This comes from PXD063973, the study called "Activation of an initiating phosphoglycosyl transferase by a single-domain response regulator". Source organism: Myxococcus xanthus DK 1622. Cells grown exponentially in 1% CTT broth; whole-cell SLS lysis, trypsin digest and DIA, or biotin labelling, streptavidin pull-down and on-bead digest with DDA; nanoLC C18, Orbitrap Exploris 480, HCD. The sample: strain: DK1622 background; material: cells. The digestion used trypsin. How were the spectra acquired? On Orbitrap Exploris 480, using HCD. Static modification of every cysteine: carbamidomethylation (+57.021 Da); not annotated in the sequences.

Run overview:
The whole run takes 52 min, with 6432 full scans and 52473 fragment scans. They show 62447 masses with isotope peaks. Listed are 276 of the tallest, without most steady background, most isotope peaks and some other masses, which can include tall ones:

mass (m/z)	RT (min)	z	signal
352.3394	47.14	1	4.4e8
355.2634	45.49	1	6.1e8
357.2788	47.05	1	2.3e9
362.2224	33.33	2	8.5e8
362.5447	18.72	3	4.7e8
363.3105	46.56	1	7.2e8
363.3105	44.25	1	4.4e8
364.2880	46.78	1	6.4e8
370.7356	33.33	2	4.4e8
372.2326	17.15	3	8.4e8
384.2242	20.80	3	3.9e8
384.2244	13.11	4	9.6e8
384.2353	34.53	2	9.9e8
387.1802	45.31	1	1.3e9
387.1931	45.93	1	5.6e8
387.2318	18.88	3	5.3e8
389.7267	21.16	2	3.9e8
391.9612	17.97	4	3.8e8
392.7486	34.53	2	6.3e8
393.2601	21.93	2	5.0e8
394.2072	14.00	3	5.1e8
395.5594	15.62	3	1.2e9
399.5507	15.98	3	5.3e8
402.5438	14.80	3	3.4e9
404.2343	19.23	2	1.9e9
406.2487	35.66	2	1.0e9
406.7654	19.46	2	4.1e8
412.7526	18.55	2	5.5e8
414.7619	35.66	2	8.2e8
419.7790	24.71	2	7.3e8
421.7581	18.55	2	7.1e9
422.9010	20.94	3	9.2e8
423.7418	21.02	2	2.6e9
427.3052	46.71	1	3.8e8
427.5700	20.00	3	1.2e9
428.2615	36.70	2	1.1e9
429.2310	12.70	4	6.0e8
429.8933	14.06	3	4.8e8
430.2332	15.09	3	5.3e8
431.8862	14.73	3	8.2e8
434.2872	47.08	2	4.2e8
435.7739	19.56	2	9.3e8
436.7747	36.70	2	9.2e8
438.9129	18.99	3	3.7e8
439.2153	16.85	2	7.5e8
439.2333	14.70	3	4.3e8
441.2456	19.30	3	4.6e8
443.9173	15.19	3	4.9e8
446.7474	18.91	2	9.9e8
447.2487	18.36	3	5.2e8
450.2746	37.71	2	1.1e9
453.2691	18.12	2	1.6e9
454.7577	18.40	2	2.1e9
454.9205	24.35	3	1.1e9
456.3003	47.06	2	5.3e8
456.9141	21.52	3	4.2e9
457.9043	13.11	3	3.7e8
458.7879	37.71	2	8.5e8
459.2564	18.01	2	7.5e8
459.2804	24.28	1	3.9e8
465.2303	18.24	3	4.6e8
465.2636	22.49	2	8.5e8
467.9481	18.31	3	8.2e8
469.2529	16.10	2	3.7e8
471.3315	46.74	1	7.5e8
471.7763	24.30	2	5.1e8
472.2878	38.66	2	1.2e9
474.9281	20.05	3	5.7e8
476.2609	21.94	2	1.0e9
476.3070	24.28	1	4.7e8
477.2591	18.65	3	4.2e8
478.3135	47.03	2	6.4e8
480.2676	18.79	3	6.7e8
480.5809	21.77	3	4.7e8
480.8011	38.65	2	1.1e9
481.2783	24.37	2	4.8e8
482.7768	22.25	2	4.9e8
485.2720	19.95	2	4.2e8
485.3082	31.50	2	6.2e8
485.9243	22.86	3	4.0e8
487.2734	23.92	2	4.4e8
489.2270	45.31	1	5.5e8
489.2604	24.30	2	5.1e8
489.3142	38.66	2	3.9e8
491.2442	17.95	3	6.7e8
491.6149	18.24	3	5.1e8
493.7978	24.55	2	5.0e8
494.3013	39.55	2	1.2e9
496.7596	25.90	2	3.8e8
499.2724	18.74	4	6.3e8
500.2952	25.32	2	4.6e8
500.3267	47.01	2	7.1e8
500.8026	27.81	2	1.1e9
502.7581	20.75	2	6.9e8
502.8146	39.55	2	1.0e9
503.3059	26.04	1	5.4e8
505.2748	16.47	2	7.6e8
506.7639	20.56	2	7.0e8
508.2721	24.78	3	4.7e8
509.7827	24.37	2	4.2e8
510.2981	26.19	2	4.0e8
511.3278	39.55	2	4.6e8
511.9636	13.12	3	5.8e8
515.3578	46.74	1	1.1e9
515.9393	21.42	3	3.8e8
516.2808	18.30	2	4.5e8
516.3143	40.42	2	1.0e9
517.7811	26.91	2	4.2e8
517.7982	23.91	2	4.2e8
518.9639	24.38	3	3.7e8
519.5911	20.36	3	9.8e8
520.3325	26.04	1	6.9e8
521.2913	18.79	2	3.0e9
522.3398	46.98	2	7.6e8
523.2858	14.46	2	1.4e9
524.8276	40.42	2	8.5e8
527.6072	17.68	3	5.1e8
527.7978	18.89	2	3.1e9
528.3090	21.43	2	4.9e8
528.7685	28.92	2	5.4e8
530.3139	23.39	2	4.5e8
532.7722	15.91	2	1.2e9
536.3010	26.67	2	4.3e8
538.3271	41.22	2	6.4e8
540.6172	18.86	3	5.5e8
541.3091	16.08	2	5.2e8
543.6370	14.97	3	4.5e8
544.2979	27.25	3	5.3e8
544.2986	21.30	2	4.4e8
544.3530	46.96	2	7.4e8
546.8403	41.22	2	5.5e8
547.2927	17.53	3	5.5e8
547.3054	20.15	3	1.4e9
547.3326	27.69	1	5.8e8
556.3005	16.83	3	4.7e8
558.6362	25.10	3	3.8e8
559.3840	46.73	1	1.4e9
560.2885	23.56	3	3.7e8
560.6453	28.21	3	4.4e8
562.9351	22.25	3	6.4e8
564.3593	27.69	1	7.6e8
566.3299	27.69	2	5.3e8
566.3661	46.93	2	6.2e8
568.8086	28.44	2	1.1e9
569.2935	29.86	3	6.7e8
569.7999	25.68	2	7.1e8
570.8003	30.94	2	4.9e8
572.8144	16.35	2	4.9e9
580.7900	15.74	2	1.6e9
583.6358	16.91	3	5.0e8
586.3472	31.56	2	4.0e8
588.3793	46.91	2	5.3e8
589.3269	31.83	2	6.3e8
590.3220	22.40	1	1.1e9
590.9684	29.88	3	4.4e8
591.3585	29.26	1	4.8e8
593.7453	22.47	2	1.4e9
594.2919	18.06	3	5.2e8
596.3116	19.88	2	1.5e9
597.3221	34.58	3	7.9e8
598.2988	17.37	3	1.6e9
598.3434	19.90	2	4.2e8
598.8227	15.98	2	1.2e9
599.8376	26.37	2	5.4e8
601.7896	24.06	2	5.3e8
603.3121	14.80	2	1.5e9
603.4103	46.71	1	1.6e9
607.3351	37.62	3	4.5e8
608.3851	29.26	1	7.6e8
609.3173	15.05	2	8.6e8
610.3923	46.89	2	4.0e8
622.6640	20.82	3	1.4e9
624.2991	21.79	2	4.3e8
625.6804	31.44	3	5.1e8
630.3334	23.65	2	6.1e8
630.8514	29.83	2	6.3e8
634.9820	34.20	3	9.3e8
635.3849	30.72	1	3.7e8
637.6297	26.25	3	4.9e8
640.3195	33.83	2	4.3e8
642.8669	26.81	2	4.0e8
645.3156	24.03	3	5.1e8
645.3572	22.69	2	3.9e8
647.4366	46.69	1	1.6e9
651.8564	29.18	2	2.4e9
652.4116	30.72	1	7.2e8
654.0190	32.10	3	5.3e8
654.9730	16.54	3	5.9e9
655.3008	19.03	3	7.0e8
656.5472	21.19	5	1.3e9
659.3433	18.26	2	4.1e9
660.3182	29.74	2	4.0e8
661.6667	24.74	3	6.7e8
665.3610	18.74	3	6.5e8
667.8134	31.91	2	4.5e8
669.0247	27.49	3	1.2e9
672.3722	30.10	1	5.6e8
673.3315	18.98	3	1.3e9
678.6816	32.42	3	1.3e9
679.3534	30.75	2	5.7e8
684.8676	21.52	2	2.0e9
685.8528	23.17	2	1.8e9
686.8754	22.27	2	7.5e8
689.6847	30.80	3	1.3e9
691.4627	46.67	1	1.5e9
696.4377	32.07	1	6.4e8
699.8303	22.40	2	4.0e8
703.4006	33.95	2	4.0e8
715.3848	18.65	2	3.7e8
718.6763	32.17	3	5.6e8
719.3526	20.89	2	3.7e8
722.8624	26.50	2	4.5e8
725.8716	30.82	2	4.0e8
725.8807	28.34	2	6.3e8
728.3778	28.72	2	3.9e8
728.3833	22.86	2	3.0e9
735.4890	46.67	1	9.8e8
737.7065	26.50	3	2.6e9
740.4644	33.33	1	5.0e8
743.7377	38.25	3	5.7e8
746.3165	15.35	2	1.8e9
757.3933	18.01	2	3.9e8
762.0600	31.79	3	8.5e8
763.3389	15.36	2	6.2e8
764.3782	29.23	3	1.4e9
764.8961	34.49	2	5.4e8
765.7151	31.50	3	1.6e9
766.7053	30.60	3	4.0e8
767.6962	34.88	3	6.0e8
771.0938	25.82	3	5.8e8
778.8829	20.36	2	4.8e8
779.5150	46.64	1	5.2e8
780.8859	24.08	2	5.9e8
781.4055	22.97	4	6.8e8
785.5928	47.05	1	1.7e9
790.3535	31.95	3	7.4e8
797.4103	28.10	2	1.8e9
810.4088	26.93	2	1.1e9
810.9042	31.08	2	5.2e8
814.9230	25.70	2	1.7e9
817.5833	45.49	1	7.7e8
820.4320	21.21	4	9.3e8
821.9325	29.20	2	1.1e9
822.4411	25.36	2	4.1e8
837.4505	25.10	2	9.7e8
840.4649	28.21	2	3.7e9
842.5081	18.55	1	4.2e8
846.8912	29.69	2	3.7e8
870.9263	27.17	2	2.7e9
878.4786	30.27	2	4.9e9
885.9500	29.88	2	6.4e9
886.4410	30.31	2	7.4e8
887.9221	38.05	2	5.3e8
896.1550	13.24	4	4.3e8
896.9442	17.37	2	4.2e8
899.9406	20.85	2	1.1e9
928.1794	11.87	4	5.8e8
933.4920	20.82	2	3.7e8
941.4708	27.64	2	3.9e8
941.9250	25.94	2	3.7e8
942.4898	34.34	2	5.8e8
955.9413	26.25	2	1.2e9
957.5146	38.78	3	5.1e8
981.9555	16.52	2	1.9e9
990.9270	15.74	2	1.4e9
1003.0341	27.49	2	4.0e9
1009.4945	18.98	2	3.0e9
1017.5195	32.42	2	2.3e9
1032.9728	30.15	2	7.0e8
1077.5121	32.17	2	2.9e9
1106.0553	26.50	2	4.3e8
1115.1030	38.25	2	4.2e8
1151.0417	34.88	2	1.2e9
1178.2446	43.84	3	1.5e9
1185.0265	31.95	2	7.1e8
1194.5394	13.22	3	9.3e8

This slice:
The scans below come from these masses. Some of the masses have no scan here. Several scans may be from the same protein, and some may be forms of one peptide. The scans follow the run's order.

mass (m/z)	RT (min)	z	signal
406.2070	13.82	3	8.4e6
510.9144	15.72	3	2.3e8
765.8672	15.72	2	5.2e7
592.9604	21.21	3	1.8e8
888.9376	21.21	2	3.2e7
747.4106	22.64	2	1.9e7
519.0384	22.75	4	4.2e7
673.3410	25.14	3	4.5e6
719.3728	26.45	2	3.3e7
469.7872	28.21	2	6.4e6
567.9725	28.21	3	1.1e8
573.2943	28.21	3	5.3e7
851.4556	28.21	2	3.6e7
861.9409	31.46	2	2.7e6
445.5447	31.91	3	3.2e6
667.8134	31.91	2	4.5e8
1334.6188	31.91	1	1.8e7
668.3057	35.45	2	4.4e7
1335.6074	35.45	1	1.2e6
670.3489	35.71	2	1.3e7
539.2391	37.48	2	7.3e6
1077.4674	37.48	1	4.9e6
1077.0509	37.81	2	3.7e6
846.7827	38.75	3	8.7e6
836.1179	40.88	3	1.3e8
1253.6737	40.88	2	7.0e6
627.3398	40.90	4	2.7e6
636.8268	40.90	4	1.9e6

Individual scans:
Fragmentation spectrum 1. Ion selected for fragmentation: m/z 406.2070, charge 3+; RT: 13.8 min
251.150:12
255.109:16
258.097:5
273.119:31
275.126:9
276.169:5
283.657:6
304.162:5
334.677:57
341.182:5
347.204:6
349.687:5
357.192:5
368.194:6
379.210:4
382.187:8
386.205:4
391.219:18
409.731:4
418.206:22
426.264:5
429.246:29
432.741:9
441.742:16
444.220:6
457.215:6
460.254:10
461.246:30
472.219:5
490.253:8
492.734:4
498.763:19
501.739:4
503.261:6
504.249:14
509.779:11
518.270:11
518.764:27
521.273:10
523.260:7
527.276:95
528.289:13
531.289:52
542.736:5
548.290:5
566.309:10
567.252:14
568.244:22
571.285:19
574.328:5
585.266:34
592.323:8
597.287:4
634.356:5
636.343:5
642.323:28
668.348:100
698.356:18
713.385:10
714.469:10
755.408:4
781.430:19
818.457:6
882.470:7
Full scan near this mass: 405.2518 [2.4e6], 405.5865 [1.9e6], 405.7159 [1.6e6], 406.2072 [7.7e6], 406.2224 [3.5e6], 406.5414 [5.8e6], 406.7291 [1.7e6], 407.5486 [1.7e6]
Proposed sequence: YGNTIHLNER
Match confidence: 0.99
Source protein: Propionyl-CoA carboxylase, alpha subunit (pccA, Q1DDA2)
Peaks accounted for: {"668.348": "y5", "527.276": "y9++", "334.677": "y5++", "531.289": "y4", "273.119": "internal GNT", "518.764": "y9-NH3++", "418.206": "y3", "781.430": "y6", "498.763": "y8++", "391.219": "y6++", "255.109": "internal GNT-H2O", "441.742": "y7++", "251.150": "internal IH", "518.270": "y9-H2O++", "432.741": "y7-H2O++", "490.253": "y8-NH3++", "882.470": "y7", "304.162": "y2", "386.205": "internal GNTI"}

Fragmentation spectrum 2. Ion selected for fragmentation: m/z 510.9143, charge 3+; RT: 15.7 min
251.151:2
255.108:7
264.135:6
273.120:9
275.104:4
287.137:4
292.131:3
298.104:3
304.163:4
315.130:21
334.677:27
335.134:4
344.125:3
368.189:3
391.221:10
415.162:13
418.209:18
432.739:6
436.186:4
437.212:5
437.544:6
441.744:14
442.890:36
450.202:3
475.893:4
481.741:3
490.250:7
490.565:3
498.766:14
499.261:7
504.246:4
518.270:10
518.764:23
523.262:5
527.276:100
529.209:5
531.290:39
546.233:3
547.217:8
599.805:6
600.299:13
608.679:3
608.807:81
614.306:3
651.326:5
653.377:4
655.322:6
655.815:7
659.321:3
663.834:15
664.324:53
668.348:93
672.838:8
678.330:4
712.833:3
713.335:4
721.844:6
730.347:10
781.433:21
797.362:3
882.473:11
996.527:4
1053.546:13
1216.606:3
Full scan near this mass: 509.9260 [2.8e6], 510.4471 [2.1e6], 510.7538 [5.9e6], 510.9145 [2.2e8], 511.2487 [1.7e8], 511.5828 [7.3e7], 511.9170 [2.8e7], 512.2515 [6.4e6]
Compared with scan 1, the neutral mass is about 314.12 Da heavier. Recurring here: that scan's y5, y5++, y6, y6++, y7, y7++, y8++ and y9++.
Proposed sequence: ADQYGNTIHLNER
Match confidence: 0.99
Source protein: Propionyl-CoA carboxylase, alpha subunit (pccA, Q1DDA2)
Peaks accounted for: {"527.276": "y9++", "668.348": "y5", "608.807": "y10++", "664.324": "y11-NH3++", "531.290": "y4", "334.677": "y5++", "518.764": "y9-NH3++", "315.130": "b3", "781.433": "y6", "418.209": "y3", "663.834": "y11-H2O++", "498.766": "y8++", "441.744": "y7++", "1053.546": "y9", "600.299": "y10-NH3++", "882.473": "y7", "391.221": "y6++", "730.347": "y12++", "518.270": "y9-H2O++", "273.120": "internal GNT", "672.838": "y11++", "255.108": "internal GNT-H2O", "490.250": "y8-NH3++", "264.135": "internal QY-CO", "721.844": "y12-NH3++", "599.805": "y10-H2O++", "432.739": "y7-H2O++", "651.326": "y5-NH3", "996.527": "y8", "304.163": "y2", "436.186": "internal YGNT", "287.137": "a3", "335.134": "internal YGN", "292.131": "internal QY", "1216.606": "y10", "298.104": "b3-NH3", "251.151": "internal IH"}

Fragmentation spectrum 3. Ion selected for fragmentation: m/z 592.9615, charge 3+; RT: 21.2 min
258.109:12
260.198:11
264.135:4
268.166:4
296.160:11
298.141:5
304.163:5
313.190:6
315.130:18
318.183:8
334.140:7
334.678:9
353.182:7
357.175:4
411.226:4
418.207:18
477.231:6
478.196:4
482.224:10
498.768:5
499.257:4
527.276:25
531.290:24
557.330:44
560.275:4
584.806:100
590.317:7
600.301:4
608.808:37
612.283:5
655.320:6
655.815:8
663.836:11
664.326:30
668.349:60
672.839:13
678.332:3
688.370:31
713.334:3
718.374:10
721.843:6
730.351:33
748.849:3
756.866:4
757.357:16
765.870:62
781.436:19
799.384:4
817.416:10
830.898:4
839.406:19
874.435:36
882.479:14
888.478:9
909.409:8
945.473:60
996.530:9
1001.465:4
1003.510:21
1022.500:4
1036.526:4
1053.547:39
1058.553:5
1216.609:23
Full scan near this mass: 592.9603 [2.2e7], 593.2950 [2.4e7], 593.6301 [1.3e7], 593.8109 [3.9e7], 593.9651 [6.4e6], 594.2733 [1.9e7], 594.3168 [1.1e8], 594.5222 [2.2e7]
Compared with scan 2, the neutral mass is about 246.14 Da heavier. Shared peaks include scan 2's y8, y8++, y9, y9++, y10, y10++, y11++ and y12++.
Proposed sequence: VFADQYGNTIHLNER
Match confidence: 0.99
Source protein: Propionyl-CoA carboxylase, alpha subunit (pccA, Q1DDA2)
Peaks accounted for: {"765.870": "y13++", "668.349": "y5", "1053.547": "y9", "608.808": "y10++", "730.351": "y12++", "664.326": "y11-NH3++", "527.276": "y9++", "531.290": "y4", "1216.609": "y10", "839.406": "y14++", "781.436": "y6", "315.130": "internal ADQ", "418.207": "y3", "757.357": "y13-NH3++", "882.479": "y7", "672.839": "y11++", "663.836": "y11-H2O++", "996.530": "y8", "334.678": "y5++", "318.183": "b3", "334.140": "internal FAD", "721.843": "y12-NH3++", "304.163": "y2", "498.768": "y8++", "600.301": "y10-NH3++", "756.866": "y13-H2O++", "1036.526": "y9-NH3", "830.898": "y14-NH3++", "357.175": "internal LNE", "478.196": "internal ADQY"}

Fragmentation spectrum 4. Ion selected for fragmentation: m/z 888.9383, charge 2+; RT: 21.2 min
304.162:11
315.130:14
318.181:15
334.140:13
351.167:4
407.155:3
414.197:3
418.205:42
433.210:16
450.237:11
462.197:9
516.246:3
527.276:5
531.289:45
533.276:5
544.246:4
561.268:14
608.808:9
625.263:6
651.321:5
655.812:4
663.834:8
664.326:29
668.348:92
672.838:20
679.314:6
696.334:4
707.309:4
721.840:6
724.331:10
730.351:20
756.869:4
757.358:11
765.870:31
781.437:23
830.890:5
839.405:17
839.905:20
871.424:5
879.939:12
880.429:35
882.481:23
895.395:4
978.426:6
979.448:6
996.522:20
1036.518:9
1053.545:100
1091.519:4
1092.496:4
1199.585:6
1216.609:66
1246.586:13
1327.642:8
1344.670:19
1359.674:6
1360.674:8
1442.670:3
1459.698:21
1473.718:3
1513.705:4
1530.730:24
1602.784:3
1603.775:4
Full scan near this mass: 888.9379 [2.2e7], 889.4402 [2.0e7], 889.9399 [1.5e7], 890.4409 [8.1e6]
Same neutral mass as scan 3, in a different charge state and at about the same time. Recurring here: that scan's y9, y9++, y10, y10++, y11++, y12++, y13++ and y14++.
Proposed sequence: VFADQYGNTIHLNER
Match confidence: 0.99
Source protein: Propionyl-CoA carboxylase, alpha subunit (pccA, Q1DDA2)
Peaks accounted for: {"1053.545": "y9", "668.348": "y5", "1216.609": "y10", "531.289": "y4", "418.205": "y3", "880.429": "precursor-NH3++", "765.870": "y13++", "664.326": "y11-NH3++", "1530.730": "y13", "882.481": "y7", "781.437": "y6", "1459.698": "y12", "996.522": "y8", "730.351": "y12++", "839.905": "y14++ 13C", "672.838": "y11++", "1344.670": "y11", "839.405": "y14++", "433.210": "b4", "318.181": "b3", "561.268": "b5", "315.130": "internal ADQ", "334.140": "internal FAD", "1246.586": "b11", "879.939": "precursor-H2O++", "757.358": "y13-NH3++", "304.162": "y2", "724.331": "b6", "462.197": "internal FADQ", "1036.518": "y9-NH3", "608.808": "y10++", "1360.674": "b12 13C", "663.834": "y11-H2O++", "1327.642": "y11-NH3", "1199.585": "y10-NH3", "1359.674": "b12", "721.840": "y12-NH3++", "978.426": "b9-H2O", "830.890": "y14-NH3++", "651.321": "y5-NH3", "527.276": "y9++", "533.276": "a5", "1513.705": "y13-NH3", "1091.519": "b10-H2O", "696.334": "a6", "707.309": "b6-NH3", "895.395": "b8", "544.246": "b5-NH3", "756.869": "y13-H2O++", "1092.496": "b10-NH3", "1442.670": "y12-NH3", "1473.718": "b13", "407.155": "internal DQY"}

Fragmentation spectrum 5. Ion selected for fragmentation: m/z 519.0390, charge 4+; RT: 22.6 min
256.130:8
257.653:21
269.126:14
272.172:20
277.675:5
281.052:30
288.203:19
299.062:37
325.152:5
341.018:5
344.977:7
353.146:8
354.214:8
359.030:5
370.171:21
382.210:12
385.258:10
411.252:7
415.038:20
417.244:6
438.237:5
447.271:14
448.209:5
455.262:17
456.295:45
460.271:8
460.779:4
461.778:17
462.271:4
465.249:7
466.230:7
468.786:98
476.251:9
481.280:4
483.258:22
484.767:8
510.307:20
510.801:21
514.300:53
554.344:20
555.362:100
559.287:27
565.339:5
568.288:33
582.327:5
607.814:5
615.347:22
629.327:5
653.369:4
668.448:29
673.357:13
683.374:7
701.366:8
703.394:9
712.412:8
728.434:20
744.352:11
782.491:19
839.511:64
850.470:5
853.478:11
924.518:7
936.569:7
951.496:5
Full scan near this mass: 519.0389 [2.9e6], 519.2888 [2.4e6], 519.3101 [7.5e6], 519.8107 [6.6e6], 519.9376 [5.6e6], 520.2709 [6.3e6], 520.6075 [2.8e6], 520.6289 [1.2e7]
Proposed sequence: HQKVVEETPSPILTPELR
Match confidence: 0.90
Source protein: Propionyl-CoA carboxylase, alpha subunit (pccA, Q1DDA2)
Peaks accounted for: {"514.300": "y4", "568.288": "b10++", "559.287": "b10-H2O++", "615.347": "y5", "257.653": "y4++", "728.434": "y6", "288.203": "y2", "673.357": "b12++", "476.251": "b8++", "703.394": "b6-H2O", "417.244": "y3", "951.496": "b8", "607.814": "b11-H2O++", "460.779": "y8-H2O++"}

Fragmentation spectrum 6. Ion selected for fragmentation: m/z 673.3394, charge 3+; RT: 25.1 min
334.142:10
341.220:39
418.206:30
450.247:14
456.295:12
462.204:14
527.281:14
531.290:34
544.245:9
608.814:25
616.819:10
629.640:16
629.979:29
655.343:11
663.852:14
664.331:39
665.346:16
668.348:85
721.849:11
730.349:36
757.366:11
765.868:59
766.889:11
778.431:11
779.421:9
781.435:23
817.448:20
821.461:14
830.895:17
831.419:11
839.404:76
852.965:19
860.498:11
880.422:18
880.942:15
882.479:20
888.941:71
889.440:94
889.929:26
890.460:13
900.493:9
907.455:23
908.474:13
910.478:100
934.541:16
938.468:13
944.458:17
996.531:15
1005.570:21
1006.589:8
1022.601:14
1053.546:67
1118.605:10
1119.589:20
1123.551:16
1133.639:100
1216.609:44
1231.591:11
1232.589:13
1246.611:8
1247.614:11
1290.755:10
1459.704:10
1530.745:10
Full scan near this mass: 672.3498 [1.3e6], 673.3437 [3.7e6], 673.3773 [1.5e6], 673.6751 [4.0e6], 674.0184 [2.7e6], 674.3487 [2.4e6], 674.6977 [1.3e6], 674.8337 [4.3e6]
Against scan 3, this peptide measures about 241.13 Da heavier. Shared peaks include scan 3's y8, y9, y9++, y10, y10++, y12++, y13++ and y14++.
Proposed sequence: IQVFADQYGNTIHLNER
Match confidence: 0.99
Source protein: Propionyl-CoA carboxylase, alpha subunit (pccA, Q1DDA2)
Peaks accounted for: {"889.440": "y15++ 13C", "668.348": "y5", "839.404": "y14++", "888.941": "y15++", "1053.546": "y9", "765.868": "y13++", "1216.609": "y10", "664.331": "y11-NH3++", "341.220": "b3", "730.349": "y12++", "531.290": "y4", "418.206": "y3", "608.814": "y10++", "781.435": "y6", "882.479": "y7", "880.422": "y15-NH3++", "944.458": "y16-NH3++", "830.895": "y14-NH3++", "996.531": "y8", "527.281": "y9++", "721.849": "y12-NH3++", "757.366": "y13-NH3++", "334.142": "internal FAD", "1459.704": "y12", "1530.745": "y13"}

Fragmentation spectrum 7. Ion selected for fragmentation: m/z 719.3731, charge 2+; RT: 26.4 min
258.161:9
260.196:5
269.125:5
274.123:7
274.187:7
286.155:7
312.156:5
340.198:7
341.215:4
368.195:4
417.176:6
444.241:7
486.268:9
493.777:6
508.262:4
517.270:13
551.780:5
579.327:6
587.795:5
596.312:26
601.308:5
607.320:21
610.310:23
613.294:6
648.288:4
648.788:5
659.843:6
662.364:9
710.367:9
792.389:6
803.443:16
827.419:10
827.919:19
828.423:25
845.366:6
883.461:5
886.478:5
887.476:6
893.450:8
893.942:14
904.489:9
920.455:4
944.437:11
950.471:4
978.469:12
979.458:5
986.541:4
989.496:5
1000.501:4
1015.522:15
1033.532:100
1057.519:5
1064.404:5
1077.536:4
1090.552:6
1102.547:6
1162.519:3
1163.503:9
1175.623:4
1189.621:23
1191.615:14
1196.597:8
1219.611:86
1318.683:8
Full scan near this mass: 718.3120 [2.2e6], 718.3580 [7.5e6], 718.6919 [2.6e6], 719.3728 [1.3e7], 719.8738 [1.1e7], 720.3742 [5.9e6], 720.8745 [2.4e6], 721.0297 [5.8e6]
Proposed sequence: LQVEHPVTEWVT
Match confidence: 0.99
Source protein: Propionyl-CoA carboxylase, alpha subunit (pccA, Q1DDA2)
Peaks accounted for: {"1033.532": "b9", "1219.611": "b10", "610.310": "b10++", "607.320": "b5", "803.443": "b7", "1015.522": "b9-H2O", "1191.615": "a10", "517.270": "b9++", "710.367": "precursor-H2O++", "258.161": "internal WV-CO", "904.489": "b8", "1196.597": "y10", "1318.683": "b11", "286.155": "internal WV", "659.843": "b11++", "579.327": "a5", "417.176": "internal TEW", "613.294": "internal PVTEW", "601.308": "b10-H2O++", "886.478": "b8-H2O", "341.215": "b3", "508.262": "b9-H2O++", "950.471": "y8-H2O"}

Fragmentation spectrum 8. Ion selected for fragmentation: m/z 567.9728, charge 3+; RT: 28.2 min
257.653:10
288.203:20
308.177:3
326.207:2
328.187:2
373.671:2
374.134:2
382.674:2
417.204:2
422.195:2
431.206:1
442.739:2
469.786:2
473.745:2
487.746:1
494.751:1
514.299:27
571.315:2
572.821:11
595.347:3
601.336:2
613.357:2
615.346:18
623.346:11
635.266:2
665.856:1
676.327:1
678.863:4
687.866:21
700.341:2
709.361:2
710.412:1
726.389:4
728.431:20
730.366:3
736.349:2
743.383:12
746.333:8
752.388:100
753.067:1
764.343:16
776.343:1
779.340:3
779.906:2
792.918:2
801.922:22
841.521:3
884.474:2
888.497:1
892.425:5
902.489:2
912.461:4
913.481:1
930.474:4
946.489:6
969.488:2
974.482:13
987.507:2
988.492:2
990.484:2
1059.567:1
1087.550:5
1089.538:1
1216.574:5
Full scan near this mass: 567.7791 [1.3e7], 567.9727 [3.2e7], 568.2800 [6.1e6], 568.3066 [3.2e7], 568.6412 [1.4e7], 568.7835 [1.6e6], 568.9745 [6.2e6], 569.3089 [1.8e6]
Proposed sequence: unassigned

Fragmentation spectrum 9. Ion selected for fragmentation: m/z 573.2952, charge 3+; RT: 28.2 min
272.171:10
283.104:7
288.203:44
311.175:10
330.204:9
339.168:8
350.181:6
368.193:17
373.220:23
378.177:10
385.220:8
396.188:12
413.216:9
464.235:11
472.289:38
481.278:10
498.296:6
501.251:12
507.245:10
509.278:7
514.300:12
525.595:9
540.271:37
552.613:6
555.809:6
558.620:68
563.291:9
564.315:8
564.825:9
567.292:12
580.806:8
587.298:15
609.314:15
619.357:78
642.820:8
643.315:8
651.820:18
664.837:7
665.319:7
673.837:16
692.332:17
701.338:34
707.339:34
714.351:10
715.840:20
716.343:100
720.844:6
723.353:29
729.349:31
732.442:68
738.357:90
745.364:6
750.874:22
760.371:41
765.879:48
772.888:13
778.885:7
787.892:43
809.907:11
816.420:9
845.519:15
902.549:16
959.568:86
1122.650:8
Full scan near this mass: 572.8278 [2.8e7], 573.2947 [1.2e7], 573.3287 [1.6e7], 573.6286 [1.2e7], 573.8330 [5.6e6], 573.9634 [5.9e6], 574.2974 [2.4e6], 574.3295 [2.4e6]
Proposed sequence: VVEETPSPILTPELR with a calcium ion in place of two protons (+37.947 Da); the site is not settled
Match confidence: 0.35
Other contenders: anything else [0.65]
Source protein: Propionyl-CoA carboxylase, alpha subunit (pccA, Q1DDA2), if the peptide is right
Peaks accounted for: {"288.203": "y2", "760.371": "y13++", "540.271": "y14+++", "567.292": "precursor-H2O+++", "514.300": "y4", "464.235": "y12+++", "809.907": "y14++", "507.245": "y13+++", "1122.650": "y10"}

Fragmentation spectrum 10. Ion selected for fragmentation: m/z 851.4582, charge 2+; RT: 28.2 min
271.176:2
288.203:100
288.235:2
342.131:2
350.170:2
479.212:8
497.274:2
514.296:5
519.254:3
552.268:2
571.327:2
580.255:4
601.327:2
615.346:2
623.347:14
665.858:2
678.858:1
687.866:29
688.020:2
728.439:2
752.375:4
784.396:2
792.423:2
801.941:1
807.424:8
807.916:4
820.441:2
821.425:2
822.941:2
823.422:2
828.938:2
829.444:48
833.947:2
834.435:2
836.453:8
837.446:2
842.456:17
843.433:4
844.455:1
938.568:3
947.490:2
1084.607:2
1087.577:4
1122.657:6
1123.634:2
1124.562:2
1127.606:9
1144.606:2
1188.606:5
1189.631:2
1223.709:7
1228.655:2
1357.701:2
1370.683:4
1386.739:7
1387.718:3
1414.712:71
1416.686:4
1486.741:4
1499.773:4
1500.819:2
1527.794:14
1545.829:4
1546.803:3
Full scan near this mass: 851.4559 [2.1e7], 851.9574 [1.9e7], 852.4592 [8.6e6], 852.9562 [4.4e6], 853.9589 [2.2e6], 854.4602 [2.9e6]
Relative to scan 5, this peptide measures about 371.23 Da lighter. Shared peaks include that scan's y2, y4, y5 and y6.
Proposed sequence: VVEETPSPILTPELR + a sodium ion in place of a proton (+21.982 Da) (site open)
Match confidence: 0.90
Source protein: Propionyl-CoA carboxylase, alpha subunit (pccA, Q1DDA2)
Peaks accounted for: {"288.203": "y2", "1414.712": "b13", "842.456": "precursor-H2O++", "1527.794": "b14", "479.212": "b4", "1223.709": "y11", "1122.657": "y10", "1188.606": "b11", "514.296": "y4", "752.375": "y13++", "580.255": "b5", "1087.577": "b10", "1486.741": "y13-NH3", "938.568": "y8", "497.274": "y4-NH3", "615.346": "y5", "271.176": "y2-NH3", "552.268": "a5", "728.439": "y6", "350.170": "b3"}

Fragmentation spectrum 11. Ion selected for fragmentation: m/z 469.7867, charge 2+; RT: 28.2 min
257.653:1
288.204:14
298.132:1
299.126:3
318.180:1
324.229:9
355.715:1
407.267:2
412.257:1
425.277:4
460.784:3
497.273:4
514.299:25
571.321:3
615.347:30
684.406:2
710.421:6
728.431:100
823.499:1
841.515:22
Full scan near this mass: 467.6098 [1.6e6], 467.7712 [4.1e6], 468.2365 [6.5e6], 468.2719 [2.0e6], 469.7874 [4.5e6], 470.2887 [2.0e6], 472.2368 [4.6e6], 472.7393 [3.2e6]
Against scan 5, this peptide measures about 1134.57 Da lighter. The peaks in common include that scan's y2, y4, y4++, y5 and y6.
Proposed sequence: PILTPELR
Match confidence: 0.99
Source protein: Propionyl-CoA carboxylase, alpha subunit (pccA, Q1DDA2)
Peaks accounted for: {"728.431": "y6", "615.347": "y5", "514.299": "y4", "841.515": "y7", "288.204": "y2", "324.229": "b3", "710.421": "y6-H2O", "497.273": "y4-NH3", "425.277": "b4", "460.784": "precursor-H2O++", "407.267": "b4-H2O", "257.653": "y4++", "823.499": "y7-H2O", "355.715": "y6-H2O++", "412.257": "y7-H2O++"}

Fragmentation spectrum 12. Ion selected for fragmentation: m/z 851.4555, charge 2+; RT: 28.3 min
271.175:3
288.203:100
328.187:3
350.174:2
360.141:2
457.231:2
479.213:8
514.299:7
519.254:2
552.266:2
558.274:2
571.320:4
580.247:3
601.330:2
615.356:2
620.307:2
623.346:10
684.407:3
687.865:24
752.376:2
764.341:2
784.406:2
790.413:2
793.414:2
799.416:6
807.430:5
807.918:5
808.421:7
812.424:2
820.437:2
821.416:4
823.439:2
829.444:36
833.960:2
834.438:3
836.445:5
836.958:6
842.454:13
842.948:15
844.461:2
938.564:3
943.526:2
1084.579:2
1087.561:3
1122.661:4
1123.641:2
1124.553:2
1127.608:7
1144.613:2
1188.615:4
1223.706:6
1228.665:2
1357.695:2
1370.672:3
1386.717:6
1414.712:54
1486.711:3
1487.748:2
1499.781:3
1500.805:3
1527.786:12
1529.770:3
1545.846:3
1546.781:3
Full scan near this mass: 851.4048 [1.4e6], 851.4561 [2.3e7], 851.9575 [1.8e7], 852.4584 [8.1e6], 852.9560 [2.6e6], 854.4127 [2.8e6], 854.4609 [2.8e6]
The same neutral mass and time as scan 10, whose b14, y2, y4, y5, y8, y10, y11 and y13++ are here too. So it is probably the same peptide, though this scan can't settle it alone.
Proposed sequence: none found

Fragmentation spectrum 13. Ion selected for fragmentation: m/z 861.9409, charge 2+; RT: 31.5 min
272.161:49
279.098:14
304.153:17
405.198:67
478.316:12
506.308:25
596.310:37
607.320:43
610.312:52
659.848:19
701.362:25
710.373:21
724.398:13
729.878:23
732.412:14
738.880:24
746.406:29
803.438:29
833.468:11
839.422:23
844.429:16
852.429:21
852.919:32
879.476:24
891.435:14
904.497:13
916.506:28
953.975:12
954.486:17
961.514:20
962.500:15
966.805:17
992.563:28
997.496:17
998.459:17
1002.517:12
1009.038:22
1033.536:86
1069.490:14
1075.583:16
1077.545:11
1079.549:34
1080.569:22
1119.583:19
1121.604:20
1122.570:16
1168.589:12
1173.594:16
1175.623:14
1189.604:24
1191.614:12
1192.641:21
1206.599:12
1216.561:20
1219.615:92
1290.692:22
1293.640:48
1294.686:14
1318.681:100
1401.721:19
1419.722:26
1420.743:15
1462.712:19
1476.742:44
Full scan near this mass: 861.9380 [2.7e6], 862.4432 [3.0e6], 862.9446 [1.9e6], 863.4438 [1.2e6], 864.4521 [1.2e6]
Against scan 7, the neutral mass is about 285.14 Da heavier. Shared peaks include scan 7's b5, b7, b8, b9, b10, b10++, b11 and b11++.
Proposed sequence: LQVEHPVTEWVTGLD
Match confidence: 0.99
Source protein: Propionyl-CoA carboxylase, alpha subunit (pccA, Q1DDA2)
Peaks accounted for: {"1318.681": "b11", "1219.615": "b10", "1033.536": "b9", "405.198": "y4", "610.312": "b10++", "272.161": "internal TGL", "1476.742": "b13", "607.320": "b5", "852.919": "precursor-H2O++", "803.438": "b7", "1419.722": "b12", "701.362": "b12-H2O++", "738.880": "b13++", "729.878": "b13-H2O++", "1290.692": "a11", "710.373": "b12++", "1401.721": "b12-H2O", "659.848": "b11++", "304.153": "y3", "904.497": "b8", "1191.614": "a10"}

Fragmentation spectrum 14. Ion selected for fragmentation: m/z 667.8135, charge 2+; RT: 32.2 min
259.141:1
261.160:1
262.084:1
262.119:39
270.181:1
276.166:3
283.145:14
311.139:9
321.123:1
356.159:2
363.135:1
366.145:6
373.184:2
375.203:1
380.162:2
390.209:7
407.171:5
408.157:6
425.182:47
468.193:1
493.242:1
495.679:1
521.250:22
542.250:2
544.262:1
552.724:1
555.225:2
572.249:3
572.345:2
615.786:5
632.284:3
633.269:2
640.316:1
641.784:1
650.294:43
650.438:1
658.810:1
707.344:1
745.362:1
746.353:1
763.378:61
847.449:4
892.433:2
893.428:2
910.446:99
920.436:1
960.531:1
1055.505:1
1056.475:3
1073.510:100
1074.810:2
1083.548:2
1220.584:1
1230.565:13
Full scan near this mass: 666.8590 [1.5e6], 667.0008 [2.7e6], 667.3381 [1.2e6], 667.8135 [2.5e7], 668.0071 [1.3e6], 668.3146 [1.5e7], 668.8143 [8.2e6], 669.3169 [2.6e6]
Proposed sequence: NFYFLEMNTR
Match confidence: 0.99
Source protein: Propionyl-CoA carboxylase, alpha subunit (pccA, Q1DDA2)
Peaks accounted for: {"1073.510": "y8", "910.446": "y7", "763.378": "y6", "425.182": "b3", "650.294": "y5", "262.119": "b2", "521.250": "y4", "283.145": "internal FY-CO", "311.139": "internal FY", "390.209": "y3", "408.157": "b3-NH3", "407.171": "b3-H2O", "572.249": "b4", "276.166": "y2", "1056.475": "y8-NH3", "632.284": "y5-H2O", "373.184": "y3-NH3", "893.428": "y7-NH3", "633.269": "y5-NH3", "555.225": "b4-NH3", "892.433": "y7-H2O", "746.353": "y6-NH3", "259.141": "y2-NH3", "658.810": "precursor-H2O++", "1055.505": "y8-H2O", "745.362": "y6-H2O", "261.160": "internal FL", "1220.584": "y9"}

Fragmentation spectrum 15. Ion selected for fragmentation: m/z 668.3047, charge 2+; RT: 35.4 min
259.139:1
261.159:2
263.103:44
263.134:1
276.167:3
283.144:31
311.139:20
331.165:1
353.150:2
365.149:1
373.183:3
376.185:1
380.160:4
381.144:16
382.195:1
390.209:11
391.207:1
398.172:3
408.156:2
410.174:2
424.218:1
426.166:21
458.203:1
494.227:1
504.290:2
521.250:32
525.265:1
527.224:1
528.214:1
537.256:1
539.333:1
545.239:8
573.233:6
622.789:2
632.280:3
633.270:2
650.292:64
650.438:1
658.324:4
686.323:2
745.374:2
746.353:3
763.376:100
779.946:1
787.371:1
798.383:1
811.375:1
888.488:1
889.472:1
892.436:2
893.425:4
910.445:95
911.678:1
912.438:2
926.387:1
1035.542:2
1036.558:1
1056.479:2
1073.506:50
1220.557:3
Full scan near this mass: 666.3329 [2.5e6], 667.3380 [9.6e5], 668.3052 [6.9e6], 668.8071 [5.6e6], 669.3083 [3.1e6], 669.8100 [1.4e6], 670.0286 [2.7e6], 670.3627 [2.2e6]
Relative to scan 14, the neutral mass is about 0.98 Da heavier. Recurring here: that scan's y2, y3, y4, y5, y6, y7 and y8. Shifted by that mass: scan 14's b2 to 263.103, b3 to 426.166, b4 to 573.233.
Proposed sequence: N(+0.98)FYFLEMNTR
Match confidence: 0.98
Source protein: Propionyl-CoA carboxylase, alpha subunit (pccA, Q1DDA2)
Peaks accounted for: {"763.376": "y6", "910.445": "y7", "650.292": "y5", "1073.506": "y8", "263.103": "b2", "521.250": "y4", "283.144": "internal FY-CO", "426.166": "b3", "311.139": "internal FY", "390.209": "y3", "545.239": "a4", "573.233": "b4", "658.324": "a5", "893.425": "y7-NH3", "276.167": "y2", "398.172": "a3", "373.183": "y3-NH3", "632.280": "y5-H2O", "746.353": "y6-NH3", "261.159": "internal FL", "408.156": "b3-H2O", "1056.479": "y8-NH3", "686.323": "b5", "633.270": "y5-NH3", "892.436": "y7-H2O", "382.195": "y6++", "537.256": "y8++", "259.139": "y2-NH3"}

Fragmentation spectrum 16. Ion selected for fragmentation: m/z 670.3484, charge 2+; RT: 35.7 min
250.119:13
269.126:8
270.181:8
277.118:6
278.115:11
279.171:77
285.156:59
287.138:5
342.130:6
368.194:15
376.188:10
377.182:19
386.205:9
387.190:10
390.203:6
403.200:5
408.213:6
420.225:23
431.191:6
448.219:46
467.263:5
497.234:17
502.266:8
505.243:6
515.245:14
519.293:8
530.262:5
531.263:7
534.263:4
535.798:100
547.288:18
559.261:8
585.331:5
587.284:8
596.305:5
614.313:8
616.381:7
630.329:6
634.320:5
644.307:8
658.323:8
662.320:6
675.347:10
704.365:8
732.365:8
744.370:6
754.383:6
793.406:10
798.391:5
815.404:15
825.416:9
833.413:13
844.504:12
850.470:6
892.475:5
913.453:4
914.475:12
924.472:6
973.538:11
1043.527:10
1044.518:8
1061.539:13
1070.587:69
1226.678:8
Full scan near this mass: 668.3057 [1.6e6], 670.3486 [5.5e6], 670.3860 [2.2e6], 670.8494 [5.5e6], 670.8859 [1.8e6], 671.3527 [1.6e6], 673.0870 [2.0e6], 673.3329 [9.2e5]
Proposed sequence: AVNYVGAGTVEFL
Match confidence: 0.99
Source protein: Propionyl-CoA carboxylase, alpha subunit (pccA, Q1DDA2)
Peaks accounted for: {"279.171": "y2", "285.156": "b3", "448.219": "b4", "420.225": "a4", "377.182": "internal VNY", "547.288": "b5", "815.404": "b9-H2O", "833.413": "b9", "914.475": "b10-H2O", "675.347": "b7", "376.188": "internal VEF", "387.190": "internal GTVE", "793.406": "y8", "658.323": "b7-NH3", "519.293": "a5", "587.284": "b6-NH3", "732.365": "b8", "408.213": "y3", "390.203": "y3-H2O", "431.191": "b4-NH3", "892.475": "y9", "530.262": "b5-NH3"}

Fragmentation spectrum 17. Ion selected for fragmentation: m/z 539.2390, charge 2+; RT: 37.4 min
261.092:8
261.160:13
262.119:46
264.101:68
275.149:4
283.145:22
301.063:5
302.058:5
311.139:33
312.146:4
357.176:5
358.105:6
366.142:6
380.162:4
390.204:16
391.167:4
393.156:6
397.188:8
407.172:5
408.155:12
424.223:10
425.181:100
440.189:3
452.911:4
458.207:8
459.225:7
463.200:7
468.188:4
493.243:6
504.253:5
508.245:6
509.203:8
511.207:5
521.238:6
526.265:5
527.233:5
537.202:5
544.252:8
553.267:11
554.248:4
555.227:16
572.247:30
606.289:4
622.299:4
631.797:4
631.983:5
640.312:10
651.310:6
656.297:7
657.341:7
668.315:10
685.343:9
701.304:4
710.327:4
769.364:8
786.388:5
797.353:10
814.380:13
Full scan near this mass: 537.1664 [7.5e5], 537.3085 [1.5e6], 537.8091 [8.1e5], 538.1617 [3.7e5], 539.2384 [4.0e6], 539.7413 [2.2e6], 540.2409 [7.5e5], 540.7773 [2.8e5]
Against scan 14, the neutral mass is about 257.15 Da lighter. The peaks in common include that scan's b2, b3 and b4. Shifted by that mass: scan 14's y4 to 264.101 (y2 here).
Proposed sequence: NFYFLEMN
Match confidence: 0.95
Source protein: Propionyl-CoA carboxylase, alpha subunit (pccA, Q1DDA2)
Peaks accounted for: {"425.181": "b3", "264.101": "y2", "262.119": "b2", "311.139": "internal FY", "572.247": "b4", "283.145": "internal FY-CO", "390.204": "internal FLE", "555.227": "b4-NH3", "261.160": "internal FL", "814.380": "b6", "408.155": "b3-NH3", "553.267": "internal YFLE", "797.353": "b6-NH3", "424.223": "internal YFL", "668.315": "b5-NH3", "685.343": "b5", "544.252": "a4", "261.092": "internal EM", "458.207": "internal FYF", "397.188": "a3", "657.341": "a5", "407.172": "b3-H2O", "786.388": "a6", "554.248": "b4-H2O"}

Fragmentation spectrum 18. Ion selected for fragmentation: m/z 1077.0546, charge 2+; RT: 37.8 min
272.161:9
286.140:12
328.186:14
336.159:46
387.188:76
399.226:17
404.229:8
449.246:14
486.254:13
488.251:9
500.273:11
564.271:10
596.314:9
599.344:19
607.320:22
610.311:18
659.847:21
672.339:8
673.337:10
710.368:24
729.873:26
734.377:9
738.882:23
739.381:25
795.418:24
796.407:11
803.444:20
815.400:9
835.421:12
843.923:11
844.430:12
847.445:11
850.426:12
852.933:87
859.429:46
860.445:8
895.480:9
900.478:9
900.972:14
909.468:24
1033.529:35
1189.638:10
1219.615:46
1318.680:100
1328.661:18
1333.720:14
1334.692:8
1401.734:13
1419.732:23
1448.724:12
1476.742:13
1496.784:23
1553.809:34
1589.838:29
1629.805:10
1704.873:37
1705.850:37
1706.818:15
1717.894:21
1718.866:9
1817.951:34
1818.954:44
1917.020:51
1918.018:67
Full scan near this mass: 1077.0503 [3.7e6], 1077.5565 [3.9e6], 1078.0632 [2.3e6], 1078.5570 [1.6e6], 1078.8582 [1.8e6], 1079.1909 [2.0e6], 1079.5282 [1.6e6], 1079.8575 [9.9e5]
Against scan 13, this peptide measures about 430.23 Da heavier. The peaks in common include that scan's b10, b10++, b11, b11++, b12, b12++, b13 and b13++. Moved by the same mass: that scan's y3 to 734.377 (y7 here), y4 to 835.421 (y8 here).
Proposed sequence: LQVEHPVTEWVTGLDLVAM(+15.99)
Match confidence: 0.99
Source protein: Propionyl-CoA carboxylase, alpha subunit (pccA, Q1DDA2)
Peaks accounted for: {"1318.680": "b11", "852.933": "b15++", "387.188": "internal TGLD", "1918.018": "b17 13C", "1917.020": "b17", "1219.615": "b10", "336.159": "y3", "1818.954": "b16 13C", "1704.873": "b15", "1033.529": "b9", "1817.951": "b16", "1589.838": "b14", "729.873": "b13-H2O++", "739.381": "b13++ 13C", "710.368": "b12++", "909.468": "b16++", "795.418": "b14++", "738.882": "b13++", "1419.732": "b12", "607.320": "b5", "659.847": "b11++", "803.444": "b7", "610.311": "b10++", "399.226": "internal GLDL", "900.972": "b16-NH3++", "449.246": "y4", "328.186": "internal DLV", "1476.742": "b13", "1401.734": "b12-H2O", "844.430": "b15-NH3++", "835.421": "y8", "286.140": "internal GLD", "843.923": "b15-H2O++", "500.273": "y5-CH4SO", "564.271": "y5", "734.377": "y7", "900.478": "b16-H2O++", "272.161": "y3-CH4SO"}

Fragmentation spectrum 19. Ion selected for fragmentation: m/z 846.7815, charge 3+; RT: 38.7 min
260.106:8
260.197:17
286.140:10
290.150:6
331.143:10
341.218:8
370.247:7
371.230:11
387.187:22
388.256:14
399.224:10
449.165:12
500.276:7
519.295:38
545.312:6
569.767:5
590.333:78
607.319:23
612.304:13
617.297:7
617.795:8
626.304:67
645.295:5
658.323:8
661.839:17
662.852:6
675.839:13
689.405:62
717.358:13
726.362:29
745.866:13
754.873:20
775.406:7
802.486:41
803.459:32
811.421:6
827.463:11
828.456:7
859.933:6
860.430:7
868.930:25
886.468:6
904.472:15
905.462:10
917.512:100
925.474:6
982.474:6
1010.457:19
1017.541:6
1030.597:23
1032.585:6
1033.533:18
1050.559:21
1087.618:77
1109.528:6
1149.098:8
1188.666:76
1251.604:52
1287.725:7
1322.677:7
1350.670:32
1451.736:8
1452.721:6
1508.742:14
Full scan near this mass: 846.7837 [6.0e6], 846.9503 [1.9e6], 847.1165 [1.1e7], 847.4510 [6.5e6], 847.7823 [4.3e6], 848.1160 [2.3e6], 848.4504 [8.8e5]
Compared with scan 7, the neutral mass is about 1100.59 Da heavier. Shared peaks include that scan's b3, b5 and b9.
Proposed sequence: LQVEHPVTEW(+31.99)VTGLDLVAMQIK
Match confidence: 0.90
Source protein: Propionyl-CoA carboxylase, alpha subunit (pccA, Q1DDA2)
Peaks accounted for: {"917.512": "y8", "590.333": "y5", "1087.618": "y10", "1188.666": "y11", "626.304": "b10++", "689.405": "y6", "1251.604": "b10", "802.486": "y7", "519.295": "y4", "1350.670": "b11", "726.362": "b12++", "868.930": "b15++", "1030.597": "y9", "607.319": "b5", "387.187": "internal TGLD", "754.873": "b13++", "1033.533": "b9", "260.197": "y2", "388.256": "y3", "1508.742": "b13", "675.839": "b11++", "745.866": "b13-H2O++", "717.358": "b12-H2O++", "449.165": "internal TEW(+31.99)", "371.230": "y3-NH3", "399.224": "internal GLDL", "286.140": "internal GLD", "331.143": "internal AMQ", "341.218": "b3", "617.795": "b10-NH3++", "1149.098": "y20++", "260.106": "internal MQ", "370.247": "y3-H2O", "1322.677": "a11", "1287.725": "y12", "617.297": "b10-H2O++", "925.474": "b16++", "811.421": "b14++"}

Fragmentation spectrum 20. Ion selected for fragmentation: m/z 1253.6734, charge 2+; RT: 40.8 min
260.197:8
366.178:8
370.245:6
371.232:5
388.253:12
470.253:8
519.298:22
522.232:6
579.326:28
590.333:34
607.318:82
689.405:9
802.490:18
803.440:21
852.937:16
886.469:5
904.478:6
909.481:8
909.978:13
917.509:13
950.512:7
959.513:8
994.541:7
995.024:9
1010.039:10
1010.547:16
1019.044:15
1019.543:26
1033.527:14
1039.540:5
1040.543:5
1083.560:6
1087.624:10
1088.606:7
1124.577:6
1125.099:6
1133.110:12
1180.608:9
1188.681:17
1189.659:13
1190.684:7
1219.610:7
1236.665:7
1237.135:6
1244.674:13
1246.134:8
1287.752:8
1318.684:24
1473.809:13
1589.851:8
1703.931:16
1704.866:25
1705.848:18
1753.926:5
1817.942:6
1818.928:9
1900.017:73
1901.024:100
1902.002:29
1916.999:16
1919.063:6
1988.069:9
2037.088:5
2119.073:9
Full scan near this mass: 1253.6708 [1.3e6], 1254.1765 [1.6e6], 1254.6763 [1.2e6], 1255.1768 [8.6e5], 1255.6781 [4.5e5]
Relative to scan 19, this peptide measures about 31.99 Da lighter. Recurring here: scan 19's y4, y5, y6, y7, y8, y10, y11 and y12. Shifted by that mass, divided by the ion's charge: scan 19's b10 to 1219.610, b11 to 1318.684, b15++ to 852.937, b16++ to 909.481, y20++ to 1133.110.
Proposed sequence: LQVEHPVTEWVTGLDLVAMQIK
Match confidence: 0.99
Source protein: Propionyl-CoA carboxylase, alpha subunit (pccA, Q1DDA2)
Peaks accounted for: {"1901.024": "y17 13C", "607.318": "b5", "1900.017": "y17", "590.333": "y5", "579.326": "a5", "1019.543": "y18++ 13C", "1704.866": "b15", "1318.684": "b11", "519.298": "y4", "803.440": "b7", "802.490": "y7", "1188.681": "y11", "1703.931": "y15", "1010.547": "y18-NH3++", "1916.999": "b17", "852.937": "b15++", "1019.044": "y18++", "1033.527": "b9", "909.978": "b16++ 13C", "1473.809": "y13", "917.509": "y8", "1244.674": "precursor-H2O++", "388.253": "y3", "1133.110": "y20++", "1087.624": "y10", "1010.039": "y18-H2O++", "1988.069": "b18", "689.405": "y6", "2119.073": "b19", "1180.608": "b21++", "1589.851": "b14", "260.197": "y2", "909.481": "b16++", "366.178": "internal VEH", "1287.752": "y12", "470.253": "b4", "950.512": "y17++", "994.541": "b18++", "1219.610": "b10", "1124.577": "y20-NH3++", "370.245": "y3-H2O", "1083.560": "y19++", "1817.942": "b16", "904.478": "b8", "2037.088": "y18", "886.469": "b8-H2O", "371.232": "y3-NH3"}

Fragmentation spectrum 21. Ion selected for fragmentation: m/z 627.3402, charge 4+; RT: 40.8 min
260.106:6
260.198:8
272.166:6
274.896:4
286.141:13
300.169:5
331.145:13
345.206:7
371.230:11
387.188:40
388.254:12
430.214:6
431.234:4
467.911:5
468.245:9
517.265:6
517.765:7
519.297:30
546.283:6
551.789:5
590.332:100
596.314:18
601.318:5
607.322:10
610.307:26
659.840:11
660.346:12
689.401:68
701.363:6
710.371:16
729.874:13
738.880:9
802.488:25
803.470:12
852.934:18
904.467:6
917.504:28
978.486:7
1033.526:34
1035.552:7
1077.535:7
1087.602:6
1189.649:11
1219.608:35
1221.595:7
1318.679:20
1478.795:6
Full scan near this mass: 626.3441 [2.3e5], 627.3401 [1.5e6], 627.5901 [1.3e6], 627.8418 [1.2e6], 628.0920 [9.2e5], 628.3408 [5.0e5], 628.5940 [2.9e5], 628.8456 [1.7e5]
The same neutral mass as scan 20, in a different charge state and at about the same time. Recurring here: that scan's y2, y3, y4, y5, y6, y7, y8 and y10.
Proposed sequence: LQVEHPVTEWVTGLDLVAMQIK
Match confidence: 0.99
Source protein: Propionyl-CoA carboxylase, alpha subunit (pccA, Q1DDA2)
Peaks accounted for: {"590.332": "y5", "689.401": "y6", "387.188": "internal TGLD", "1219.608": "b10", "1033.526": "b9", "519.297": "y4", "917.504": "y8", "610.307": "b10++", "802.488": "y7", "1318.679": "b11", "852.934": "b15++", "710.371": "b12++", "286.141": "internal GLD", "331.145": "internal AMQ", "729.874": "b13-H2O++", "660.346": "b11++ 13C", "388.254": "y3", "371.230": "y3-NH3", "659.840": "b11++", "607.322": "b5", "738.880": "b13++", "260.198": "y2", "345.206": "y6++", "517.765": "b9++ 13C", "1087.602": "y10", "260.106": "internal MQ", "701.363": "b12-H2O++", "430.214": "internal VAMQ", "517.265": "b9++"}

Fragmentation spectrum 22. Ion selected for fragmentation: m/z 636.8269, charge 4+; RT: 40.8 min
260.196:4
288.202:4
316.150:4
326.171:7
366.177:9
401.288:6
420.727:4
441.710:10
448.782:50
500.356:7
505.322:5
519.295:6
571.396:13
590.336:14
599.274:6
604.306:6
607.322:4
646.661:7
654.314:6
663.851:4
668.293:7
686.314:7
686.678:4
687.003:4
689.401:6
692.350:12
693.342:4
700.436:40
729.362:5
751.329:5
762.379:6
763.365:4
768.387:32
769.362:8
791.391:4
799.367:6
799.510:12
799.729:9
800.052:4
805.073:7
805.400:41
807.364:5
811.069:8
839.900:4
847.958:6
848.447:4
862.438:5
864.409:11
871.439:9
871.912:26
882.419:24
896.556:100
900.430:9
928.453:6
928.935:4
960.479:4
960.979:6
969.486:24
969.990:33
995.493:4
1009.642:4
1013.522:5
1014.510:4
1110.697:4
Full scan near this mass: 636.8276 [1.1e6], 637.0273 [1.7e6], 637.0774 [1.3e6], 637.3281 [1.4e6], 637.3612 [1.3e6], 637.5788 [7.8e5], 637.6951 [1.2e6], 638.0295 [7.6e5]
Proposed sequence: LQVEHPVTEWVTGLDLVAMQIK, carrying a calcium ion in place of two protons (+37.947 Da) at an undetermined site
Match confidence: 0.40
Other contenders: anything else [0.60]
Source protein: Propionyl-CoA carboxylase, alpha subunit (pccA, Q1DDA2), if the peptide is right
Peaks accounted for: {"969.990": "y17++ 13C", "768.387": "y20+++", "871.912": "b15++", "969.486": "y17++", "590.336": "y5", "692.350": "y18+++", "366.177": "internal VEH", "871.439": "y15++", "811.069": "y21+++", "689.401": "y6", "928.453": "b16++", "519.295": "y4", "960.979": "y17-NH3++", "862.438": "y15-H2O++", "607.322": "b5", "960.479": "y17-H2O++", "260.196": "y2"}

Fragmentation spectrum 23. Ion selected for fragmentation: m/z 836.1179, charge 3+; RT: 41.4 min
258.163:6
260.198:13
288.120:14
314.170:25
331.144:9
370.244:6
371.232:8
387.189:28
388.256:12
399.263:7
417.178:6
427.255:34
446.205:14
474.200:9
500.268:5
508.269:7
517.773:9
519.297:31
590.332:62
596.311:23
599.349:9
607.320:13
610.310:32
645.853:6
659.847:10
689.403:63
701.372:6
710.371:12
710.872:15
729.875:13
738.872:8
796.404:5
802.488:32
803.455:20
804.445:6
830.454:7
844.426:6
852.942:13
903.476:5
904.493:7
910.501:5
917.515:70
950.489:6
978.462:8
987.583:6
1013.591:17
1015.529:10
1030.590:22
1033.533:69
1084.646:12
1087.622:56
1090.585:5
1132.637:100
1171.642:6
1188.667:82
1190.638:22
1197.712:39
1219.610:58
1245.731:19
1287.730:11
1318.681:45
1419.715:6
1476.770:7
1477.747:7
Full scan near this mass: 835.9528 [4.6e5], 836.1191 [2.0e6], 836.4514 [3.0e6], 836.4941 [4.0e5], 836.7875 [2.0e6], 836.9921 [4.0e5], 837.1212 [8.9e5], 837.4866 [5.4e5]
The same neutral mass as scan 21, in a different charge state. Shared peaks include scan 21's y2, y3, y4, y5, y6, y7, y8 and y10.
Proposed sequence: LQVEHPVTEWVTGLDLVAMQIK
Match confidence: 0.99
Source protein: Propionyl-CoA carboxylase, alpha subunit (pccA, Q1DDA2)
Peaks accounted for: {"1188.667": "y11", "917.515": "y8", "1033.533": "b9", "689.403": "y6", "590.332": "y5", "1219.610": "b10", "1087.622": "y10", "1318.681": "b11", "802.488": "y7", "610.310": "b10++", "519.297": "y4", "387.189": "internal TGLD", "1030.590": "y9", "803.455": "b7", "710.872": "b12++ 13C", "260.198": "y2", "729.875": "b13-H2O++", "607.320": "b5", "852.942": "b15++", "710.371": "b12++", "388.256": "y3", "1287.730": "y12", "659.847": "b11++", "1015.529": "b9-H2O", "331.144": "internal AMQ", "371.232": "y3-NH3", "738.872": "b13++", "830.454": "precursor-NH3+++", "1476.770": "b13", "904.493": "b8", "508.269": "b9-H2O++", "1171.642": "y11-NH3", "370.244": "y3-H2O", "844.426": "b15-NH3++", "701.372": "b12-H2O++", "1419.715": "b12", "417.178": "internal TEW", "950.489": "b17-NH3++"}
Likely interfering peptide: EALIIPVVITVYADR [z=2] - b3 314.170, b4 427.255, y10 1132.637, y11 1245.731

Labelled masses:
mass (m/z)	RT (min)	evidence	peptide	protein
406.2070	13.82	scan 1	YGNTIHLNER	pccA
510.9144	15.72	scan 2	ADQYGNTIHLNER	pccA
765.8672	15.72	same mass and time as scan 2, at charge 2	ADQYGNTIHLNER	pccA
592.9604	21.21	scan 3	VFADQYGNTIHLNER	pccA
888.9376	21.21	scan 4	VFADQYGNTIHLNER	pccA
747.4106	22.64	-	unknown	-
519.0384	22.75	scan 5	HQKVVEETPSPILTPELR	pccA
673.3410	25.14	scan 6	IQVFADQYGNTIHLNER	pccA
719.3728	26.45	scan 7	LQVEHPVTEWVT	pccA
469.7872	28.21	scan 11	PILTPELR	pccA
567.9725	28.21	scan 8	unknown	-
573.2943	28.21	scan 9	VVEETPSPILTPELR + a calcium ion in place of two protons (+37.947 Da) (site open) (only a guess)	pccA, if the peptide is right
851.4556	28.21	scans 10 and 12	VVEETPSPILTPELR + a sodium ion in place of a proton (+21.982 Da) (site open)	pccA
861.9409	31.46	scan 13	LQVEHPVTEWVTGLD	pccA
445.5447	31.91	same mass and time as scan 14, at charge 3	NFYFLEMNTR	pccA
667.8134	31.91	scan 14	NFYFLEMNTR	pccA
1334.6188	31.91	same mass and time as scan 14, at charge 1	NFYFLEMNTR	pccA
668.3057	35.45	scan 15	N(+0.98)FYFLEMNTR	pccA
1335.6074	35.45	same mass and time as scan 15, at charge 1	N(+0.98)FYFLEMNTR	pccA
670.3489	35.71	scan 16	AVNYVGAGTVEFL	pccA
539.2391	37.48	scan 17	NFYFLEMN	pccA
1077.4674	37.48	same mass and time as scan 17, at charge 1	NFYFLEMN	pccA
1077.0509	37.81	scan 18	LQVEHPVTEWVTGLDLVAM(+15.99)	pccA
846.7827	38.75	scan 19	LQVEHPVTEW(+31.99)VTGLDLVAMQIK	pccA
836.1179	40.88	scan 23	LQVEHPVTEWVTGLDLVAMQIK	pccA
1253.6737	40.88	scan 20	LQVEHPVTEWVTGLDLVAMQIK	pccA
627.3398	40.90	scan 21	LQVEHPVTEWVTGLDLVAMQIK	pccA
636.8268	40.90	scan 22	LQVEHPVTEWVTGLDLVAMQIK + a calcium ion in place of two protons (+37.947 Da) (site open) (only a guess)	pccA, if the peptide is right

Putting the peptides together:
- Scans 1, 2, 3, 4, 5, 6, 7, 10, 11, 13, 14, 15, 16, 17, 18, 19, 20, 21 and 23: 14 peptides of Propionyl-CoA carboxylase, alpha subunit (pccA, Q1DDA2). These scans cover residues 213-229, 237-254, 267-279 and 285-316 of its 505 residues. Scans 9 and 22 may belong here too.